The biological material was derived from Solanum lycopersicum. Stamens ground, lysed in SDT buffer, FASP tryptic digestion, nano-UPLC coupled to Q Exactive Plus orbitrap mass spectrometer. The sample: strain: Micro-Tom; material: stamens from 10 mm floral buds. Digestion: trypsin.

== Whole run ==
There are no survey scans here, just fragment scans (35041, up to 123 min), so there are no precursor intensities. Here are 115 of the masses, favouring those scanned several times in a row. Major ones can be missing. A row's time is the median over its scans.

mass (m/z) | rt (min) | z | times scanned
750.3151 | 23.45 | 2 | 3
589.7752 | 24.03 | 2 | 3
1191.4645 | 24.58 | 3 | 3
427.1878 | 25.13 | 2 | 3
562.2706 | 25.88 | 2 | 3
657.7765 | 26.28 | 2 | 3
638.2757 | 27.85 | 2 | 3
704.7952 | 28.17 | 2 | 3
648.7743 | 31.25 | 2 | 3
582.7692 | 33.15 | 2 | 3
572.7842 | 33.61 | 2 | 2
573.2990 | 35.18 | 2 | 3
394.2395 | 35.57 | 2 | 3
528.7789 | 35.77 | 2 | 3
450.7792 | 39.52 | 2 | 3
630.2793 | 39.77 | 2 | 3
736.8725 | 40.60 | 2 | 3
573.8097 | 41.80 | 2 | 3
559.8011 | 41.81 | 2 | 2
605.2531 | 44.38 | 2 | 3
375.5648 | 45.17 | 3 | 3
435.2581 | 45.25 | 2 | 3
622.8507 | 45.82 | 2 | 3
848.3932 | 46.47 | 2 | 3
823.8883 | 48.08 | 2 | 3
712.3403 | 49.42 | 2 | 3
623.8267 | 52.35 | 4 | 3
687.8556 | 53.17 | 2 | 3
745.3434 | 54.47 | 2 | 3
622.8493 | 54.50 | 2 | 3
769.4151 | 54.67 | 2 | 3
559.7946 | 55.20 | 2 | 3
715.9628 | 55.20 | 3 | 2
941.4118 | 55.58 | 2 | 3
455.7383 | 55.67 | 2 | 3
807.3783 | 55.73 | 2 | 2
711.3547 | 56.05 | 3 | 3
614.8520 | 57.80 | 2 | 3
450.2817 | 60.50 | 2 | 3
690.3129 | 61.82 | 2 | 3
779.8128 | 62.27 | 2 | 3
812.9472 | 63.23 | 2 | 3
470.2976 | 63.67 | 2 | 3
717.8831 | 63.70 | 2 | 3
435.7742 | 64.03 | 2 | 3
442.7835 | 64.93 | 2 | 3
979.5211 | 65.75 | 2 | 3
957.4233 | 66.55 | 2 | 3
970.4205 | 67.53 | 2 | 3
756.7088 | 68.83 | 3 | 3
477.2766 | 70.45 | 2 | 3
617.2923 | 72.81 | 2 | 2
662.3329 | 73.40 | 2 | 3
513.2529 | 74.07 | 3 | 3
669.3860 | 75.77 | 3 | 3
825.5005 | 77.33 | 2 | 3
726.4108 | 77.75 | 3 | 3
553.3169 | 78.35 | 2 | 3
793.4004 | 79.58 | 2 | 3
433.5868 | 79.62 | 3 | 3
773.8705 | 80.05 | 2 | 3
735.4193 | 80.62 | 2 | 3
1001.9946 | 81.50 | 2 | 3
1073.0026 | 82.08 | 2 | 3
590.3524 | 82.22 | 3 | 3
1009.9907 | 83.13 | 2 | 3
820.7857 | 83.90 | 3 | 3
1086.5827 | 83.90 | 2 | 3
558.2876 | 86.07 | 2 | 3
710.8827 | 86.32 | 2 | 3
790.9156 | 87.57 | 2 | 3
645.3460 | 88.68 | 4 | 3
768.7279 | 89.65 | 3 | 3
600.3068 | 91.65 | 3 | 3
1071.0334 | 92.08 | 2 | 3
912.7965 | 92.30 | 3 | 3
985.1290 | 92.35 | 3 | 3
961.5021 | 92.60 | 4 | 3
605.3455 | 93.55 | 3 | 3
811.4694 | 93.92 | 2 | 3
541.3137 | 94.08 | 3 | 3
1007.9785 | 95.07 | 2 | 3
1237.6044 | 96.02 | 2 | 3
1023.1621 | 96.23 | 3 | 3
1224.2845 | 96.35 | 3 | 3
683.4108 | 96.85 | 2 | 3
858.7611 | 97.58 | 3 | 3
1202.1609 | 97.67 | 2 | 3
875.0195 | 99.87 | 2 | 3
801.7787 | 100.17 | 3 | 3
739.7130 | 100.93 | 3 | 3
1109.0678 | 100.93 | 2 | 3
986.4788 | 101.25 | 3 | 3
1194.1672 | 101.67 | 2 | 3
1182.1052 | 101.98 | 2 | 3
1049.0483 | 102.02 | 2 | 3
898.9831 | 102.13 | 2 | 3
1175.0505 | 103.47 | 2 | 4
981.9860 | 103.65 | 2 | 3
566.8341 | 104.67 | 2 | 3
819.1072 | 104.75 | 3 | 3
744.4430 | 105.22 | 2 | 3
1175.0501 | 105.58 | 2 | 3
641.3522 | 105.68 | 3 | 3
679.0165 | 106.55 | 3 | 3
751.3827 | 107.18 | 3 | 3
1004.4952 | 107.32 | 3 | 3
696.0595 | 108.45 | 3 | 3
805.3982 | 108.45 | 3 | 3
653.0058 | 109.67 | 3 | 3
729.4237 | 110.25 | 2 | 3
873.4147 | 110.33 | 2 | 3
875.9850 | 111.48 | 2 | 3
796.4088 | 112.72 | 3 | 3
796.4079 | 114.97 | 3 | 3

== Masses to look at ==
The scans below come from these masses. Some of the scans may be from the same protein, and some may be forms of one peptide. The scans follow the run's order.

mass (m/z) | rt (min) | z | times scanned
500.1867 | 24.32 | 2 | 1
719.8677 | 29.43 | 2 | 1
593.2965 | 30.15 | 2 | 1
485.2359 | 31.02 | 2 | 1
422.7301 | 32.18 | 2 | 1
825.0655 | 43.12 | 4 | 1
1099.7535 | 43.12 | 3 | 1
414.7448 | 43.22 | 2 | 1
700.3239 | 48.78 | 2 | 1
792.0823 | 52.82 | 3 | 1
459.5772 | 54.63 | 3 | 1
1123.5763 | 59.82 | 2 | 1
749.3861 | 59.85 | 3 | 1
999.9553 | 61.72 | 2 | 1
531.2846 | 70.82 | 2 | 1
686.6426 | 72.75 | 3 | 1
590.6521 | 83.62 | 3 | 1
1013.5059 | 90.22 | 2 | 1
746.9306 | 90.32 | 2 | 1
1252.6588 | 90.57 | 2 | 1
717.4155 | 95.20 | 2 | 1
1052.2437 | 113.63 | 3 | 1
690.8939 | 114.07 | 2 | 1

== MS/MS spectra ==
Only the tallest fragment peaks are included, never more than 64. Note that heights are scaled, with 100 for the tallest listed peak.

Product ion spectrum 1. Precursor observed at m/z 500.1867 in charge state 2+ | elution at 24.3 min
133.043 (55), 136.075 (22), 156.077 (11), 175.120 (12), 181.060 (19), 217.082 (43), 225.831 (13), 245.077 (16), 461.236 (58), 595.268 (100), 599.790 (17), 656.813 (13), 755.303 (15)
Top hit: DEC[+57.0215]PC[+57.0215]YR
P(correct): 98%
Protein: Snakin-1 (LOC101254978, A0A3Q7J9H2)
Peak identities: 133.043: immonium C(cam), 136.075: immonium Y, 175.120: y1+, 217.082: a2+, 245.077: b2+, 595.268: y4+, 755.303: y5+

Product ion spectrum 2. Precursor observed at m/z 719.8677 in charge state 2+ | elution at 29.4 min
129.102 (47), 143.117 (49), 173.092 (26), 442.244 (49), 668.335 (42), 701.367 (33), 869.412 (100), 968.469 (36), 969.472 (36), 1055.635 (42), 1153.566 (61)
Top hit: ATIGQVSNPEHGTK
P(correct): 90%
Protein: CBF1-interacting co-repressor CIR N-terminal domain-containing protein (A0A3Q7HQL5)
Peak identities: 129.102: y1-H2O+, 173.092: b2+, 442.244: y4+, 668.335: y6+, 869.412: y8+, 968.469: y9+, 969.472: y9+ M+1, 1153.566: y11+

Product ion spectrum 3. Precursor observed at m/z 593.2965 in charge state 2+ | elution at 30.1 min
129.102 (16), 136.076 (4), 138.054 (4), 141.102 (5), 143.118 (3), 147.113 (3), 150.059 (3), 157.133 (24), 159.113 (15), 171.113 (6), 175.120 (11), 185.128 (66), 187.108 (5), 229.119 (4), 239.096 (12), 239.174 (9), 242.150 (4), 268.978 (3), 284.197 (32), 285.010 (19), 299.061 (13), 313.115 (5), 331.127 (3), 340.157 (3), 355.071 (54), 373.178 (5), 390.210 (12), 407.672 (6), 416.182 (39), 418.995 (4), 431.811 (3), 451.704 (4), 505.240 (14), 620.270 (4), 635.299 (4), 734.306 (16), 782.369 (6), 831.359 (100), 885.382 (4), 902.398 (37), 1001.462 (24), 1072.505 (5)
Top hit: IAVAPNDDTNR
P(correct): 99%
Protein: Eukaryotic translation initiation factor 3 subunit C (LOC101248584, A0A3Q7H1D7)
Peak identities: 143.118: internal-AV-CO, 157.133: a2+, 171.113: internal-AV, 175.120: y1+, 185.128: b2+, 242.150: internal-AVA, 284.197: b3+, 313.115: internal-DTN-H2O, 331.127: internal-DTN, 373.178: y3-NH3+, 390.210: y3+, 407.672: y7-NH3++, 416.182: y7++, 451.704: y8++, 505.240: y4+, 620.270: y5+, 734.306: y6+, 831.359: y7+, 885.382: y8-NH3+, 902.398: y8+, 1001.462: y9+, 1072.505: y10+

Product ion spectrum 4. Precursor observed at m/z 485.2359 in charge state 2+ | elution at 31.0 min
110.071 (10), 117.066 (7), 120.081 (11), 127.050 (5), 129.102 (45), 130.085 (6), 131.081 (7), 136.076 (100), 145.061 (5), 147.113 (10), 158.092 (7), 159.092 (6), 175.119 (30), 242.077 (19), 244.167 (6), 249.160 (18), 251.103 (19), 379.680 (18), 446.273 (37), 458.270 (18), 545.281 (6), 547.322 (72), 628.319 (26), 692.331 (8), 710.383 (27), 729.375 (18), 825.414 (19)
Top hit: GSDYTGTIR
P(correct): 99%
Protein: Eukaryotic translation initiation factor 3 subunit C (LOC101248584, A0A3Q7H1D7)
Peak identities: 117.066: a2+, 127.050: b2-H2O+, 136.076: immonium Y, 145.061: b2+, 158.092: y1-NH3+, 175.119: y1+, 242.077: b3-H2O+, 446.273: y4+, 547.322: y5+, 710.383: y6+, 825.414: y7+

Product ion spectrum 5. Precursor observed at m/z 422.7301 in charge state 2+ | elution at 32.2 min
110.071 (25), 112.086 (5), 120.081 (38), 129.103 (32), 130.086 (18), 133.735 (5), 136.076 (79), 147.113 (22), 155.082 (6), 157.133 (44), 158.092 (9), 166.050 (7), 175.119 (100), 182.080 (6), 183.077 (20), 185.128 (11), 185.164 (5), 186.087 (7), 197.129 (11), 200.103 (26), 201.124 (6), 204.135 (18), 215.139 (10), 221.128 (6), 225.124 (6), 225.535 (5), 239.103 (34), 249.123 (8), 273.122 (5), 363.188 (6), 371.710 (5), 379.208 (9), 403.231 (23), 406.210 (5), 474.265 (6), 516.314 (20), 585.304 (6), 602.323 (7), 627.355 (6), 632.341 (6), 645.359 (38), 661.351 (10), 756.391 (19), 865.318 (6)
Top hit: AQEILDR
P(correct): 85%
Protein: Cysteine synthase (A0A3Q7EMP0)
Peak identities: 112.086: immonium R-NH3, 158.092: y1-NH3+, 175.119: y1+, 183.077: b2-NH3+, 200.103: b2+, 273.122: y2-NH3+, 403.231: y3+, 516.314: y4+, 645.359: y5+, 756.391: y6-NH3+

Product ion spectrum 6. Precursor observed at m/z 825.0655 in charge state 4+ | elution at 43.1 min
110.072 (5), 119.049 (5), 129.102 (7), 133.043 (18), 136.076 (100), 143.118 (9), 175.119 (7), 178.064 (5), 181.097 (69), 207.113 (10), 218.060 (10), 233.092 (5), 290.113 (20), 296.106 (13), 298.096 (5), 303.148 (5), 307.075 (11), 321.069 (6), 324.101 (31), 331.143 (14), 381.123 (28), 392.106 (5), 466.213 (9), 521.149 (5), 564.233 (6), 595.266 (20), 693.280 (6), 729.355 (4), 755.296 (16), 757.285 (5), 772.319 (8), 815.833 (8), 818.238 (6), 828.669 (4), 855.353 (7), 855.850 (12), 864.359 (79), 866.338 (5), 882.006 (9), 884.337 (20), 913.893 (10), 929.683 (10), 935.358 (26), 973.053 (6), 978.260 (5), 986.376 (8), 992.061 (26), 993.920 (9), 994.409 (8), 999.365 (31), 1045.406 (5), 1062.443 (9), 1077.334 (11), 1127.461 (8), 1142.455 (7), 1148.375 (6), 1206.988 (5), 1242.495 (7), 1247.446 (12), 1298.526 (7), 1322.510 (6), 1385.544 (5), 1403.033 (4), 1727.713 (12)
Compared with scan 1, the neutral mass is about 2297.87 Da heavier. Recurring here: scan 1's y1+, y4+ and y5+.
Top hit: YC[+57.0215]GIC[+57.0215]C[+57.0215]AEC[+57.0215]HC[+57.0215]VPSGTSGNKDEC[+57.0215]PC[+57.0215]YR
P(correct): 99%
Protein: Snakin-1 (LOC101254978, A0A3Q7J9H2)
Peak identities: 110.072: immonium H, 133.043: immonium C(cam), 136.076: immonium Y, 175.119: y1+, 218.060: internal-C[+57.0215]G, 296.106: a2+, 298.096: internal-C[+57.0215]H, 321.069: internal-C[+57.0215]C[+57.0215], 324.101: b2+, 331.143: internal-C[+57.0215]GI, 381.123: b3+, 392.106: internal-C[+57.0215]C[+57.0215]A, 521.149: internal-C[+57.0215]C[+57.0215]AE, 564.233: y8++, 595.266: y4+, 693.280: y11++, 755.296: y5+, 772.319: y13++, 815.833: y14++, 828.669: y21+++, 855.353: y15-H2O++, 855.850: y15-NH3++, 864.359: y15++, 882.006: y22+++, 884.337: y6+, 913.893: y16++, 935.358: y23+++, 973.053: y24+++, 992.061: y25+++, 993.920: y17++, 999.365: y7+, 1045.406: y26+++, 1062.443: y18++, 1127.461: y8+, 1142.455: y19++, 1242.495: y21++, 1298.526: y10+, 1322.510: y22++, 1385.544: y11+, 1727.713: y15+

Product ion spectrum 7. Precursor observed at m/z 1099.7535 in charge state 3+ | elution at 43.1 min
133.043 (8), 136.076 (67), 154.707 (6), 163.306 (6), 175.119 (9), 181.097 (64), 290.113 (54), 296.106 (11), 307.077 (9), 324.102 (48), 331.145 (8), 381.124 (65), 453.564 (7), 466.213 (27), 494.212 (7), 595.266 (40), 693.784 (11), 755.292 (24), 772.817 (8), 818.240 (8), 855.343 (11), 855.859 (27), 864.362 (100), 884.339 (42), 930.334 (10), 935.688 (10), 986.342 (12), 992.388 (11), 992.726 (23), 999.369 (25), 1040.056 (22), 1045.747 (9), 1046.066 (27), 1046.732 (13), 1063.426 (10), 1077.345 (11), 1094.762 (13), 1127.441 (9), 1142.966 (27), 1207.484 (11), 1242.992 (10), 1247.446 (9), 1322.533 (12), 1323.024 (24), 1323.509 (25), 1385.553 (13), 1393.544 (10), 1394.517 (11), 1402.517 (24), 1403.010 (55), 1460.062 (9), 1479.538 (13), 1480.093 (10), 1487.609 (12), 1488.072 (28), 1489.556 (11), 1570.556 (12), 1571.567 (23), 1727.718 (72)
The same neutral mass as scan 6, at another charge and at about the same time. The peaks in common include scan 6's y5+, y6+, y7+, y8+, y11+, y15+, y15++ and y22++.
Top hit: YC[+57.0215]GIC[+57.0215]C[+57.0215]AEC[+57.0215]HC[+57.0215]VPSGTSGNKDEC[+57.0215]PC[+57.0215]YR
P(correct): 90%
Protein: Snakin-1 (LOC101254978, A0A3Q7J9H2)
Peak identities: 133.043: immonium C(cam), 136.076: immonium Y, 175.119: y1+, 296.106: a2+, 324.102: b2+, 331.145: internal-C[+57.0215]GI, 381.124: b3+, 466.213: a4+, 494.212: b4+, 595.266: y4+, 755.292: y5+, 855.343: y15-H2O++, 855.859: y15-NH3++, 864.362: y15++, 884.339: y6+, 999.369: y7+, 1127.441: y8+, 1322.533: y22++, 1323.024: y22++ M+1, 1385.553: y11+, 1393.544: y23-H2O++, 1402.517: y23++, 1403.010: y23++ M+1, 1570.556: b12+, 1571.567: b12+ M+1, 1727.718: y15+

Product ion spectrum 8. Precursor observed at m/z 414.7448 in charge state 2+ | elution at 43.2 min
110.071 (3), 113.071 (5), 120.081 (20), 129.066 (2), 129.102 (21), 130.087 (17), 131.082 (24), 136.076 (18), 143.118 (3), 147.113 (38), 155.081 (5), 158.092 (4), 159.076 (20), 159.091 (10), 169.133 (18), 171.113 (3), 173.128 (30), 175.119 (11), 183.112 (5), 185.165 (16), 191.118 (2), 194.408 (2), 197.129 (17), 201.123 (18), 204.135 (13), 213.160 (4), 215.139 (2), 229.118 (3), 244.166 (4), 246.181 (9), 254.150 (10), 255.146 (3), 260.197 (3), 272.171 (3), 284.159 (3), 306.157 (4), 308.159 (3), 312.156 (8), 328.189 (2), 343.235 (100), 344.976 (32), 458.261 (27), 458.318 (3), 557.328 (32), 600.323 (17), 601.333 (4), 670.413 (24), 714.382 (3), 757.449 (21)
Top hit: ASLVDPVK
P(correct): 99%
Protein: RRM domain-containing protein (A0A3Q7EXW0)
Peak identities: 129.102: y1-H2O+, 130.087: y1-NH3+, 131.082: a2+, 147.113: y1+, 159.076: b2+, 169.133: internal-PV-CO, 173.128: internal-SL-CO, 183.112: internal-SL-H2O, 185.165: internal-LV-CO, 197.129: internal-PV, 201.123: internal-SL, 213.160: internal-LV, 244.166: a3+, 246.181: y2+, 254.150: b3-H2O+, 312.156: internal-VDP, 328.189: internal-LVD, 343.235: y3+, 458.261: y4+, 557.328: y5+, 670.413: y6+, 757.449: y7+

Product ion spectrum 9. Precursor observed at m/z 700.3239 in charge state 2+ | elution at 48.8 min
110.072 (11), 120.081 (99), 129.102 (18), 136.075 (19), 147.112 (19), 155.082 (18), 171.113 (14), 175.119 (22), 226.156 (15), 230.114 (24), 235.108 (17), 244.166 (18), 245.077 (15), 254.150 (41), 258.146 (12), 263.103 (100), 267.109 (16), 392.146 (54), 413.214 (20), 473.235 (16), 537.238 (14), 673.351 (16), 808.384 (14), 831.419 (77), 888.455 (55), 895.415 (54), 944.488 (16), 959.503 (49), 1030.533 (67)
Top hit: FDELSATVDQM[+15.9949]K
P(correct): 99%
Protein: Eukaryotic translation initiation factor 3 subunit C (LOC101248584, A0A3Q7H1D7)
Peak identities: 120.081: immonium F, 129.102: y1-H2O+, 147.112: y1+, 235.108: a2+, 263.103: b2+, 392.146: b3+, 473.235: y4-CH4SO+, 537.238: y4+, 673.351: y6-CH4SO+, 808.384: y7+, 831.419: y8-CH4SO+, 895.415: y8+

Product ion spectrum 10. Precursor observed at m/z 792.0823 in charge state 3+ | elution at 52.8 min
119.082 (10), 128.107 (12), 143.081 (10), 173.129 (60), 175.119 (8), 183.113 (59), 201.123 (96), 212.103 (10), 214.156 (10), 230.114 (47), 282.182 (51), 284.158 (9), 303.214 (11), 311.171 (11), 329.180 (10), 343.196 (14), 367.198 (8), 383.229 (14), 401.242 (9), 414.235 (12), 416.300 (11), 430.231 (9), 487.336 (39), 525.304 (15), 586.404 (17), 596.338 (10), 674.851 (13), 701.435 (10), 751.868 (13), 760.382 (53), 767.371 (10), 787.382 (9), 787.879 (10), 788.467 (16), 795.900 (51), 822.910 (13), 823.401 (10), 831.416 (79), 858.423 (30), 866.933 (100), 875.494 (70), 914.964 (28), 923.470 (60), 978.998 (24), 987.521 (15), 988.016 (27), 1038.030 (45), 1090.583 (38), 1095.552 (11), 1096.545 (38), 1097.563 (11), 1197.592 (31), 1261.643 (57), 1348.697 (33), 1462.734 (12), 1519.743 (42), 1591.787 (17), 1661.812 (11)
Top hit: VTVTQLAAAGNSGNSQSSDVALRK
P(correct): 99%
Protein: RRM domain-containing protein (A0A3Q7EXW0)
Peak identities: 143.081: internal-AA, 173.129: a2+, 183.113: b2-H2O+, 201.123: b2+, 212.103: internal-TQ-H2O, 230.114: internal-TQ, 282.182: b3-H2O+, 303.214: y2+, 343.196: internal-TQL, 383.229: b4-H2O+, 401.242: b4+, 414.235: internal-TQLA, 416.300: y3+, 430.231: internal-TVTQ, 487.336: y4+, 586.404: y5+, 674.851: y13++, 701.435: y6+, 751.868: y15-NH3++, 760.382: y15++, 787.382: y16-NH3++, 787.879: y16-NH3++ M+1, 788.467: y7+, 795.900: y16++, 822.910: y17-NH3++, 831.416: y17++, 858.423: y18-NH3++, 866.933: y18++, 875.494: y8+, 914.964: y19-NH3++, 923.470: y19++, 978.998: y20-NH3++, 987.521: y20++, 988.016: y20++ M+1, 1038.030: y21++, 1090.583: y10+, 1096.545: b12-NH3+, 1261.643: y12+, 1348.697: y13+, 1462.734: y14+, 1519.743: y15+, 1661.812: y17+

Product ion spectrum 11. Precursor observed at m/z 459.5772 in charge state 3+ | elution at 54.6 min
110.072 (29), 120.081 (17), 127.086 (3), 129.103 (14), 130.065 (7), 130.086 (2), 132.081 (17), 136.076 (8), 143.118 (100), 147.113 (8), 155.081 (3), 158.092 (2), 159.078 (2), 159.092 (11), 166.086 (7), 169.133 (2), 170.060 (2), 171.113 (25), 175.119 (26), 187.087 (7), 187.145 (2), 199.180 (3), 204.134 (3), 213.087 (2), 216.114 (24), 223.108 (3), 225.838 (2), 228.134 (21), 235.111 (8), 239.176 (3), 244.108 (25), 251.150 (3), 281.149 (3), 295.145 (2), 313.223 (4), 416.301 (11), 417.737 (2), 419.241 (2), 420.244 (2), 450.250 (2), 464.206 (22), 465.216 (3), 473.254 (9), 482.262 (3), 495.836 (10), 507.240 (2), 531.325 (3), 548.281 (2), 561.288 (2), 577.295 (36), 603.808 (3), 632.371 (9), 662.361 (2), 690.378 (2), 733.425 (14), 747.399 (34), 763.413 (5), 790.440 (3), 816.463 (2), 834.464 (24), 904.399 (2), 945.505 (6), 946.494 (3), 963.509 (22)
Top hit: GLGWETTTDKLR
P(correct): 99%
Protein: RRM domain-containing protein (A0A3Q7EXW0)
Peak identities: 143.118: a2+, 158.092: y1-NH3+, 159.092: immonium W, 171.113: b2+, 175.119: y1+, 216.114: internal-GW-CO, 228.134: b3+, 244.108: internal-GW, 416.301: y3+, 417.737: y7++, 473.254: y8-H2O++, 482.262: y8++, 531.325: y4+, 603.808: y10++, 632.371: y5+, 733.425: y6+, 816.463: y7-H2O+, 834.464: y7+, 945.505: y8-H2O+, 946.494: y8-NH3+, 963.509: y8+

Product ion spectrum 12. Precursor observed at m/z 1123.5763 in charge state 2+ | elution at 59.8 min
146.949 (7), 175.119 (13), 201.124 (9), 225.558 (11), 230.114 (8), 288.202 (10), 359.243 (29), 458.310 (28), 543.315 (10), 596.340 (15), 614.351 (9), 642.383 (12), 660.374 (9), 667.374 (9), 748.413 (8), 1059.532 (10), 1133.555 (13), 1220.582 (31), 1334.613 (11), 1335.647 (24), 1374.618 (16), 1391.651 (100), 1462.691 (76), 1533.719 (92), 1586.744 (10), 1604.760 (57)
Against scan 10, this peptide measures about 128.09 Da lighter. Shared peaks include scan 10's b2+. Moved by the same mass: scan 10's y4+ to 359.243 (y3+ here), y5+ to 458.310 (y4+ here), y7+ to 660.374 (y6+ here), y12+ to 1133.555 (y11+ here), y15+ to 1391.651 (y14+ here).
Top hit: VTVTQLAAAGNSGNSQSSDVALR
P(correct): 99%
Protein: RRM domain-containing protein (A0A3Q7EXW0)
Peak identities: 175.119: y1+, 201.124: b2+, 230.114: internal-TQ, 288.202: y2+, 359.243: y3+, 458.310: y4+, 642.383: b6+, 660.374: y6+, 1133.555: y11+, 1220.582: y12+, 1334.613: y13+, 1374.618: y14-NH3+, 1391.651: y14+, 1462.691: y15+, 1533.719: y16+, 1586.744: y17-H2O+, 1604.760: y17+

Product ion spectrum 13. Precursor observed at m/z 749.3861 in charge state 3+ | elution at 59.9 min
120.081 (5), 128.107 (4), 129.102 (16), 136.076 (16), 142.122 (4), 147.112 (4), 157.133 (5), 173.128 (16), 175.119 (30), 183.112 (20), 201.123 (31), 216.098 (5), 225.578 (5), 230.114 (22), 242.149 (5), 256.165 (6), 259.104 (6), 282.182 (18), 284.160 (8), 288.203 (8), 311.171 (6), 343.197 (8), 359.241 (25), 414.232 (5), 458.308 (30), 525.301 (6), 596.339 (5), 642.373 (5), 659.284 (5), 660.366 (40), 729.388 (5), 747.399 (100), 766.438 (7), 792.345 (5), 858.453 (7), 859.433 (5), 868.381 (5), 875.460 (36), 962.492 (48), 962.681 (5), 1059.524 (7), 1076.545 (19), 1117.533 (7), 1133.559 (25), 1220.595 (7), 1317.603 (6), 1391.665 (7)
The same neutral mass as scan 12, in a different charge state and at about the same time. Shared peaks include that scan's y1+, y2+, y3+, y4+, y6+, y11+, y12+ and y14+.
Top hit: VTVTQLAAAGNSGNSQSSDVALR
P(correct): 99%
Protein: RRM domain-containing protein (A0A3Q7EXW0)
Peak identities: 173.128: a2+, 175.119: y1+, 183.112: b2-H2O+, 201.123: b2+, 216.098: internal-SQ, 230.114: internal-TQ, 242.149: internal-QL, 256.165: internal-LAA, 259.104: internal-GNS, 282.182: b3-H2O+, 288.203: y2+, 343.197: internal-TQL, 359.241: y3+, 414.232: internal-TQLA, 458.308: y4+, 642.373: b6+, 660.366: y6+, 729.388: y7-H2O+, 747.399: y7+, 766.438: b8-H2O+, 859.433: y18++, 875.460: y8+, 962.492: y9+, 1059.524: y10-NH3+, 1076.545: y10+, 1133.559: y11+, 1220.595: y12+, 1317.603: y13-NH3+, 1391.665: y14+

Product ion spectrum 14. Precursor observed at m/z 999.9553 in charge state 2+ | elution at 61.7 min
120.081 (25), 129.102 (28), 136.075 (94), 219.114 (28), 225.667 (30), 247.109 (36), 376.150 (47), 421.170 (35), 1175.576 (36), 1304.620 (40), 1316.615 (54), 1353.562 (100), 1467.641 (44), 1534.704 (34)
Top hit: YTEATEEASAVEDEVEVK
P(correct): 60%
Protein: G3BP-like protein (LOC101245798, A0A3Q7I7Z2), if the peptide is right
Peak identities: 129.102: y1-H2O+, 136.075: immonium Y, 247.109: b2-H2O+, 376.150: b3-H2O+, 1175.576: y11+, 1304.620: y12+, 1534.704: y14+

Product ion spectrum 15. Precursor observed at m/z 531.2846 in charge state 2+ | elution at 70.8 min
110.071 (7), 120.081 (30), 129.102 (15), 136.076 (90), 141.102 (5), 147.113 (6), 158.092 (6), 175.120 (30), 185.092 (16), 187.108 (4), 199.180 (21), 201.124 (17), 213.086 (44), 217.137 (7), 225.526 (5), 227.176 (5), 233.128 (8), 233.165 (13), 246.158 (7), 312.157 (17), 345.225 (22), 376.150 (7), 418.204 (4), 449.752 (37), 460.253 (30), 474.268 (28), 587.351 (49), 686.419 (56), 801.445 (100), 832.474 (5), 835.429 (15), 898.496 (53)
Top hit: YPDVLEGLR
P(correct): 99%
Protein: RRM domain-containing protein (A0A3Q7EXW0)
Peak identities: 136.076: immonium Y, 158.092: y1-NH3+, 175.120: y1+, 185.092: internal-PD-CO, 213.086: internal-PD, 233.128: a2+, 312.157: internal-PDV, 345.225: y3+, 376.150: b3+, 449.752: y8++, 474.268: y4+, 587.351: y5+, 686.419: y6+, 801.445: y7+, 898.496: y8+

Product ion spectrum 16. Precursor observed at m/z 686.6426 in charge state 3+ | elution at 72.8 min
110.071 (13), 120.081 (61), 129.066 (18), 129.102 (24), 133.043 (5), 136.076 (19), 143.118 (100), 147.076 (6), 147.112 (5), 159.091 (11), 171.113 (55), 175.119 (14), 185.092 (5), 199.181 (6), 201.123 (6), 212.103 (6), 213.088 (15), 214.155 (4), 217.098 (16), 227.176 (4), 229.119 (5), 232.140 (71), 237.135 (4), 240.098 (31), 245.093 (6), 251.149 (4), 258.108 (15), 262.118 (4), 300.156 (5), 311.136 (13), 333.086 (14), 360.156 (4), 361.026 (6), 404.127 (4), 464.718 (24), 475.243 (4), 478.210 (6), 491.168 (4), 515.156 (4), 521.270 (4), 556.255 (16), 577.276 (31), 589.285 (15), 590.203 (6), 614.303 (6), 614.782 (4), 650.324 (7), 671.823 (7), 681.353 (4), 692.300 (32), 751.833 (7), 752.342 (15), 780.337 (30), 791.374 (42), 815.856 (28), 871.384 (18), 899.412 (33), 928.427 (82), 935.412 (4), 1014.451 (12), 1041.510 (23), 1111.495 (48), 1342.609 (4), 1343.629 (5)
Top hit: AVEQAGC[+57.0215]DWIHVDVMDGR
P(correct): 99%
Protein: ribulose-phosphate 3-epimerase (LOC101264109, A0A3Q7FSA0)
Peak identities: 110.071: immonium H, 129.066: internal-AG, 133.043: immonium C(cam), 143.118: a2+, 159.091: immonium W, 171.113: b2+, 175.119: y1+, 201.123: internal-VE-CO, 229.119: internal-VE, 232.140: y2+, 237.135: internal-HV, 240.098: internal-EQ-H2O, 251.149: internal-IH, 258.108: internal-EQ, 300.156: b3+, 333.086: internal-GC[+57.0215]D, 464.718: y8++, 478.210: y4+, 521.270: y9++, 577.276: y5+, 614.303: y10++, 671.823: y11++, 692.300: y6+, 751.833: y12++, 780.337: y13++, 791.374: y7+, 815.856: y14++, 871.384: y15-NH3++, 928.427: y8+, 935.412: y16-H2O++, 1041.510: y9+, 1342.609: y11+
Likely co-fragmented peptide: FNPDFYNWNR, charge 2, m/z 686.81; its peaks: 262.118: b2+, 475.243: y3+, 589.285: y4+, 899.412: y6+, 1111.495: y8+

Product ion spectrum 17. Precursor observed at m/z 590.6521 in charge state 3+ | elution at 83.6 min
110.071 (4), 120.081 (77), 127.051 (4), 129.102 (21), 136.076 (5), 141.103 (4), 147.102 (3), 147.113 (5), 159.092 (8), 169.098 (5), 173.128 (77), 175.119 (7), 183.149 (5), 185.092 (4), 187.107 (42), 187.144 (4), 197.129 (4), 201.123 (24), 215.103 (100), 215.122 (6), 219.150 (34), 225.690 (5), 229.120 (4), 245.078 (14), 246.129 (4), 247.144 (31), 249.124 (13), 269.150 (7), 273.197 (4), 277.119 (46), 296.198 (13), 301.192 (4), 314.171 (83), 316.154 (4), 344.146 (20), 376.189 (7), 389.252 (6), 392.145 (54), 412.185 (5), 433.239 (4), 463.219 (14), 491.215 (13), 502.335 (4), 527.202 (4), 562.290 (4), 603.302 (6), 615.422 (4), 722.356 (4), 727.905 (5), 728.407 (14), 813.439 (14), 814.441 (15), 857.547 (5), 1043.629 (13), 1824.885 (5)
Top hit: SLDPANEWEIILNKK
P(correct): 99%
Protein: Eukaryotic translation initiation factor 3 subunit C (LOC101248584, A0A3Q7H1D7)
Peak identities: 129.102: y1-H2O+, 147.113: y1+, 159.092: immonium W, 173.128: a2+, 201.123: b2+, 316.154: b3+, 389.252: y3+, 502.335: y4+, 615.422: y5+, 727.905: y12++, 857.547: y7+, 1043.629: y8+

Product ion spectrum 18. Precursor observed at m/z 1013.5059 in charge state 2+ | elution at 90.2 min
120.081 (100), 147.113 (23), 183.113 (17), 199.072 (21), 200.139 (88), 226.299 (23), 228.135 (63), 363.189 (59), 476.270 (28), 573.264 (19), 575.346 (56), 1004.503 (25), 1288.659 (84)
Top hit: QVFSEFGELDEAVVITDK
P(correct): 90%
Protein: RRM domain-containing protein (A0A3Q7EXW0)
Peak identities: 120.081: immonium F, 147.113: y1+, 200.139: a2+, 228.135: b2+, 363.189: y3+, 476.270: y4+, 573.264: b5-H2O+, 575.346: y5+, 1004.503: prec-H2O++, 1288.659: y12+

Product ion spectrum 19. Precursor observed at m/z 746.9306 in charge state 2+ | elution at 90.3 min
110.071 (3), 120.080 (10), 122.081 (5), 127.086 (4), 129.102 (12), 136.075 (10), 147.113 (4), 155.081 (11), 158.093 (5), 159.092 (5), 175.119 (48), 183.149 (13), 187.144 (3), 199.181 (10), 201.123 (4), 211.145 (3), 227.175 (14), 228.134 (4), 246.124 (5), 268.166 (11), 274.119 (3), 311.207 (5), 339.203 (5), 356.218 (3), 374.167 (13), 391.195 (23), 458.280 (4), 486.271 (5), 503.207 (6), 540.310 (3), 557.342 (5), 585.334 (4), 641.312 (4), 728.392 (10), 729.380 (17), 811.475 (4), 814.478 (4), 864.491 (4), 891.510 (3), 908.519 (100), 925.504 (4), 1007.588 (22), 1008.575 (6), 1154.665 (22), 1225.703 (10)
Top hit: GPLAFVPTPELVPR
P(correct): 99%
Protein: Eukaryotic translation initiation factor 3 subunit C (LOC101248584, A0A3Q7H1D7)
Peak identities: 120.080: immonium F, 127.086: a2+, 155.081: b2+, 158.093: y1-NH3+, 175.119: y1+, 183.149: internal-PL-CO, 211.145: internal-PL, 268.166: b3+, 311.207: a4+, 339.203: b4+, 486.271: b5+, 557.342: a6+, 585.334: b6+, 811.475: y7+, 908.519: y8+, 1007.588: y9+, 1154.665: y10+, 1225.703: y11+

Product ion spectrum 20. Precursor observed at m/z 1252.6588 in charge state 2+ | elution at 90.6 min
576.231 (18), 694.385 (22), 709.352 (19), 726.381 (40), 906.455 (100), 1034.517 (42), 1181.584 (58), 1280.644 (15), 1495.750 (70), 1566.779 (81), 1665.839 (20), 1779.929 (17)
Top hit: VIEAGANALVAGSAVFGAPDYAEAIK
P(correct): 90%
Protein: ribulose-phosphate 3-epimerase (LOC101264109, A0A3Q7FSA0)
Peak identities: 576.231: internal-PDYAE, 694.385: y6+, 709.352: b8-NH3+, 726.381: b8+, 906.455: y8+, 1034.517: y10+, 1181.584: y11+, 1280.644: y12+, 1495.750: y15+, 1566.779: y16+, 1665.839: y17+

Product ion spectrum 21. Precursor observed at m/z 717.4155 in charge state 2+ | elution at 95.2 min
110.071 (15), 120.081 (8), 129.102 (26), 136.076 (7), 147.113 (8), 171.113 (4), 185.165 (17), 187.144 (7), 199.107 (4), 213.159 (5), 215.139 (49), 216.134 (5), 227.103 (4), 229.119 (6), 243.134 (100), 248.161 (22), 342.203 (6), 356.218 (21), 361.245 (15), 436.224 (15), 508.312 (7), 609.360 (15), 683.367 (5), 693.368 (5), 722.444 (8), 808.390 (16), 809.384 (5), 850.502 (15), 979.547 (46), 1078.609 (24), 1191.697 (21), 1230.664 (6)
Top hit: IELVEQLTFLTK
P(correct): 99%
Protein: Eukaryotic translation initiation factor 3 subunit C (LOC101248584, A0A3Q7H1D7)
Peak identities: 120.081: immonium F, 129.102: y1-H2O+, 147.113: y1+, 185.165: internal-LV-CO, 213.159: internal-LV, 215.139: a2+, 229.119: internal-VE, 243.134: b2+, 248.161: y2+, 342.203: internal-ELV, 356.218: b3+, 361.245: y3+, 508.312: y4+, 609.360: y5+, 722.444: y6+, 850.502: y7+, 979.547: y8+, 1078.609: y9+, 1191.697: y10+

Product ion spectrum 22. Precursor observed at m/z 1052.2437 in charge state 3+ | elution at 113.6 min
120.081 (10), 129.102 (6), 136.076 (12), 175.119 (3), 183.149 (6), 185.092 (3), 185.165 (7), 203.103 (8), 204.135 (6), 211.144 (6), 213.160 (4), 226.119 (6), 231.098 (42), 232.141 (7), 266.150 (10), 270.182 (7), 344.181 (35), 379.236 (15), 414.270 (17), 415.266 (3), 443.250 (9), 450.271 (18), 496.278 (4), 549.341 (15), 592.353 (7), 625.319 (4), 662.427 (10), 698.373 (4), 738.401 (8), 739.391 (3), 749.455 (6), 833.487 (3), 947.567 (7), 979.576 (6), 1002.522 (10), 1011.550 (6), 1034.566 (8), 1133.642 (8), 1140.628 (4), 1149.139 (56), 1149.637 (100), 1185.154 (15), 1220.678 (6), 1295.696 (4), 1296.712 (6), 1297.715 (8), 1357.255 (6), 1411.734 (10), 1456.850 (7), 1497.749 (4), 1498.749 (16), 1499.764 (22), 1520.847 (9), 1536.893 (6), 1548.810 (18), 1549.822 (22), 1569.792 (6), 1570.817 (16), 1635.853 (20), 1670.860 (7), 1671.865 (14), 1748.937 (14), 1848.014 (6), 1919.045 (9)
Top hit: TELVTTAAAPPALAVLSPEDIDKILETFTK
P(correct): 90%
Protein: RRM domain-containing protein (A0A3Q7EXW0)
Peak identities: 120.081: immonium F, 129.102: y1-H2O+, 203.103: a2+, 231.098: b2+, 266.150: internal-APP, 344.181: b3+, 379.236: internal-PPAL, 443.250: b4+, 450.271: internal-PPALA, 496.278: y4+, 549.341: internal-PPALAV, 625.319: y5+, 698.373: b7-H2O+, 738.401: y6+, 833.487: y7-H2O+, 979.576: y8+, 1034.566: b11-H2O+, 1140.628: y21-NH3++, 1149.139: y21++, 1149.637: y21++ M+1, 1297.715: y25-NH3++, 1548.810: y13+, 1549.822: y13+ M+1, 1635.853: y14+, 1748.937: y15+, 1848.014: y16+, 1919.045: y17+

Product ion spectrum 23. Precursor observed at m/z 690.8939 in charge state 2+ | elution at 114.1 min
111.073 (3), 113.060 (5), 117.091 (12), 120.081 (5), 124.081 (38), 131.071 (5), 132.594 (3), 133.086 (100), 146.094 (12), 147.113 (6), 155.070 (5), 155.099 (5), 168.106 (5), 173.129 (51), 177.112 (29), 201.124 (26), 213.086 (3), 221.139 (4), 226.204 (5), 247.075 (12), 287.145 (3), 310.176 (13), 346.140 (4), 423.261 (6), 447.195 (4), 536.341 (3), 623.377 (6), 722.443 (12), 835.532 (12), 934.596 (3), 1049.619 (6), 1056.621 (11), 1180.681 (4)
Top hit: SLMDVLVSLIYK
P(correct): 99%
Protein: Eukaryotic translation initiation factor 3 subunit C (LOC101248584, A0A3Q7H1D7)
Peak identities: 147.113: y1+, 173.129: a2+, 201.124: b2+, 310.176: y2+, 423.261: y3+, 447.195: b4+, 536.341: y4+, 623.377: y5+, 722.443: y6+, 835.532: y7+, 934.596: y8+, 1049.619: y9+, 1180.681: y10+

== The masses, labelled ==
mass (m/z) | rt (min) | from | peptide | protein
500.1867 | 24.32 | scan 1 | DEC[+57.0215]PC[+57.0215]YR | Snakin-1 (A0A3Q7J9H2)
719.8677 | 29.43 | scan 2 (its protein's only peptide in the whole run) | ATIGQVSNPEHGTK | CBF1-interacting co-repressor CIR N-terminal domain-containing protein (A0A3Q7HQL5) (rests on one peptide)
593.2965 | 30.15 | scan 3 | IAVAPNDDTNR | Eukaryotic translation initiation factor 3 subunit C (A0A3Q7H1D7)
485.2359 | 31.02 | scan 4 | GSDYTGTIR | Eukaryotic translation initiation factor 3 subunit C (A0A3Q7H1D7)
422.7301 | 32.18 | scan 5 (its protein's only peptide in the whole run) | AQEILDR | Cysteine synthase (A0A3Q7EMP0) (rests on one peptide)
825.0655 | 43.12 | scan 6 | YC[+57.0215]GIC[+57.0215]C[+57.0215]AEC[+57.0215]HC[+57.0215]VPSGTSGNKDEC[+57.0215]PC[+57.0215]YR | Snakin-1 (A0A3Q7J9H2)
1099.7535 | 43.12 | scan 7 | YC[+57.0215]GIC[+57.0215]C[+57.0215]AEC[+57.0215]HC[+57.0215]VPSGTSGNKDEC[+57.0215]PC[+57.0215]YR | Snakin-1 (A0A3Q7J9H2)
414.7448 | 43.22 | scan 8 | ASLVDPVK | RRM domain-containing protein (A0A3Q7EXW0)
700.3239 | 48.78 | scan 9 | FDELSATVDQM[+15.9949]K | Eukaryotic translation initiation factor 3 subunit C (A0A3Q7H1D7)
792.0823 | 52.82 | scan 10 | VTVTQLAAAGNSGNSQSSDVALRK | RRM domain-containing protein (A0A3Q7EXW0)
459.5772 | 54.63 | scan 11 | GLGWETTTDKLR | RRM domain-containing protein (A0A3Q7EXW0)
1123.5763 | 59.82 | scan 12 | VTVTQLAAAGNSGNSQSSDVALR | RRM domain-containing protein (A0A3Q7EXW0)
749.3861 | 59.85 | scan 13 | VTVTQLAAAGNSGNSQSSDVALR | RRM domain-containing protein (A0A3Q7EXW0)
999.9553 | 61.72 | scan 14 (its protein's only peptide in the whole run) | YTEATEEASAVEDEVEVK (uncertain) | G3BP-like protein (A0A3Q7I7Z2), if the peptide is right (rests on one peptide)
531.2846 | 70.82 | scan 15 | YPDVLEGLR | RRM domain-containing protein (A0A3Q7EXW0)
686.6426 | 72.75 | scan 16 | AVEQAGC[+57.0215]DWIHVDVMDGR | ribulose-phosphate 3-epimerase (A0A3Q7FSA0)
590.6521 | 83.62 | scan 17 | SLDPANEWEIILNKK | Eukaryotic translation initiation factor 3 subunit C (A0A3Q7H1D7)
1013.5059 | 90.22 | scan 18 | QVFSEFGELDEAVVITDK | RRM domain-containing protein (A0A3Q7EXW0)
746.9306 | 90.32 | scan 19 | GPLAFVPTPELVPR | Eukaryotic translation initiation factor 3 subunit C (A0A3Q7H1D7)
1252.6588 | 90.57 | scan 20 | VIEAGANALVAGSAVFGAPDYAEAIK | ribulose-phosphate 3-epimerase (A0A3Q7FSA0)
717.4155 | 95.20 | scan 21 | IELVEQLTFLTK | Eukaryotic translation initiation factor 3 subunit C (A0A3Q7H1D7)
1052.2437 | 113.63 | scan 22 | TELVTTAAAPPALAVLSPEDIDKILETFTK | RRM domain-containing protein (A0A3Q7EXW0)
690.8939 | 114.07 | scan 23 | SLMDVLVSLIYK | Eukaryotic translation initiation factor 3 subunit C (A0A3Q7H1D7)

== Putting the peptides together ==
- Scans 1, 6 and 7: 2 peptides of Snakin-1 (LOC101254978, A0A3Q7J9H2). These scans cover residues 51-77 of its 89 residues.
- Scans 3, 4, 9, 17, 19, 21 and 23: 7 peptides of Eukaryotic translation initiation factor 3 subunit C (LOC101248584, A0A3Q7H1D7). These scans cover residues 66-77, 196-221, 259-270, 341-349, 458-471 and 481-492 of its 904 residues.
- Scans 8, 10, 11, 12, 13, 15, 18 and 22: 7 peptides of RRM domain-containing protein (A0A3Q7EXW0). These scans cover residues 20-49, 63-71, 87-116, 150-173 and 228-235 of its 458 residues.
- Scans 16 and 20: 2 peptides of ribulose-phosphate 3-epimerase (LOC101264109, A0A3Q7FSA0). These scans cover residues 79-96 and 244-269 of its 282 residues.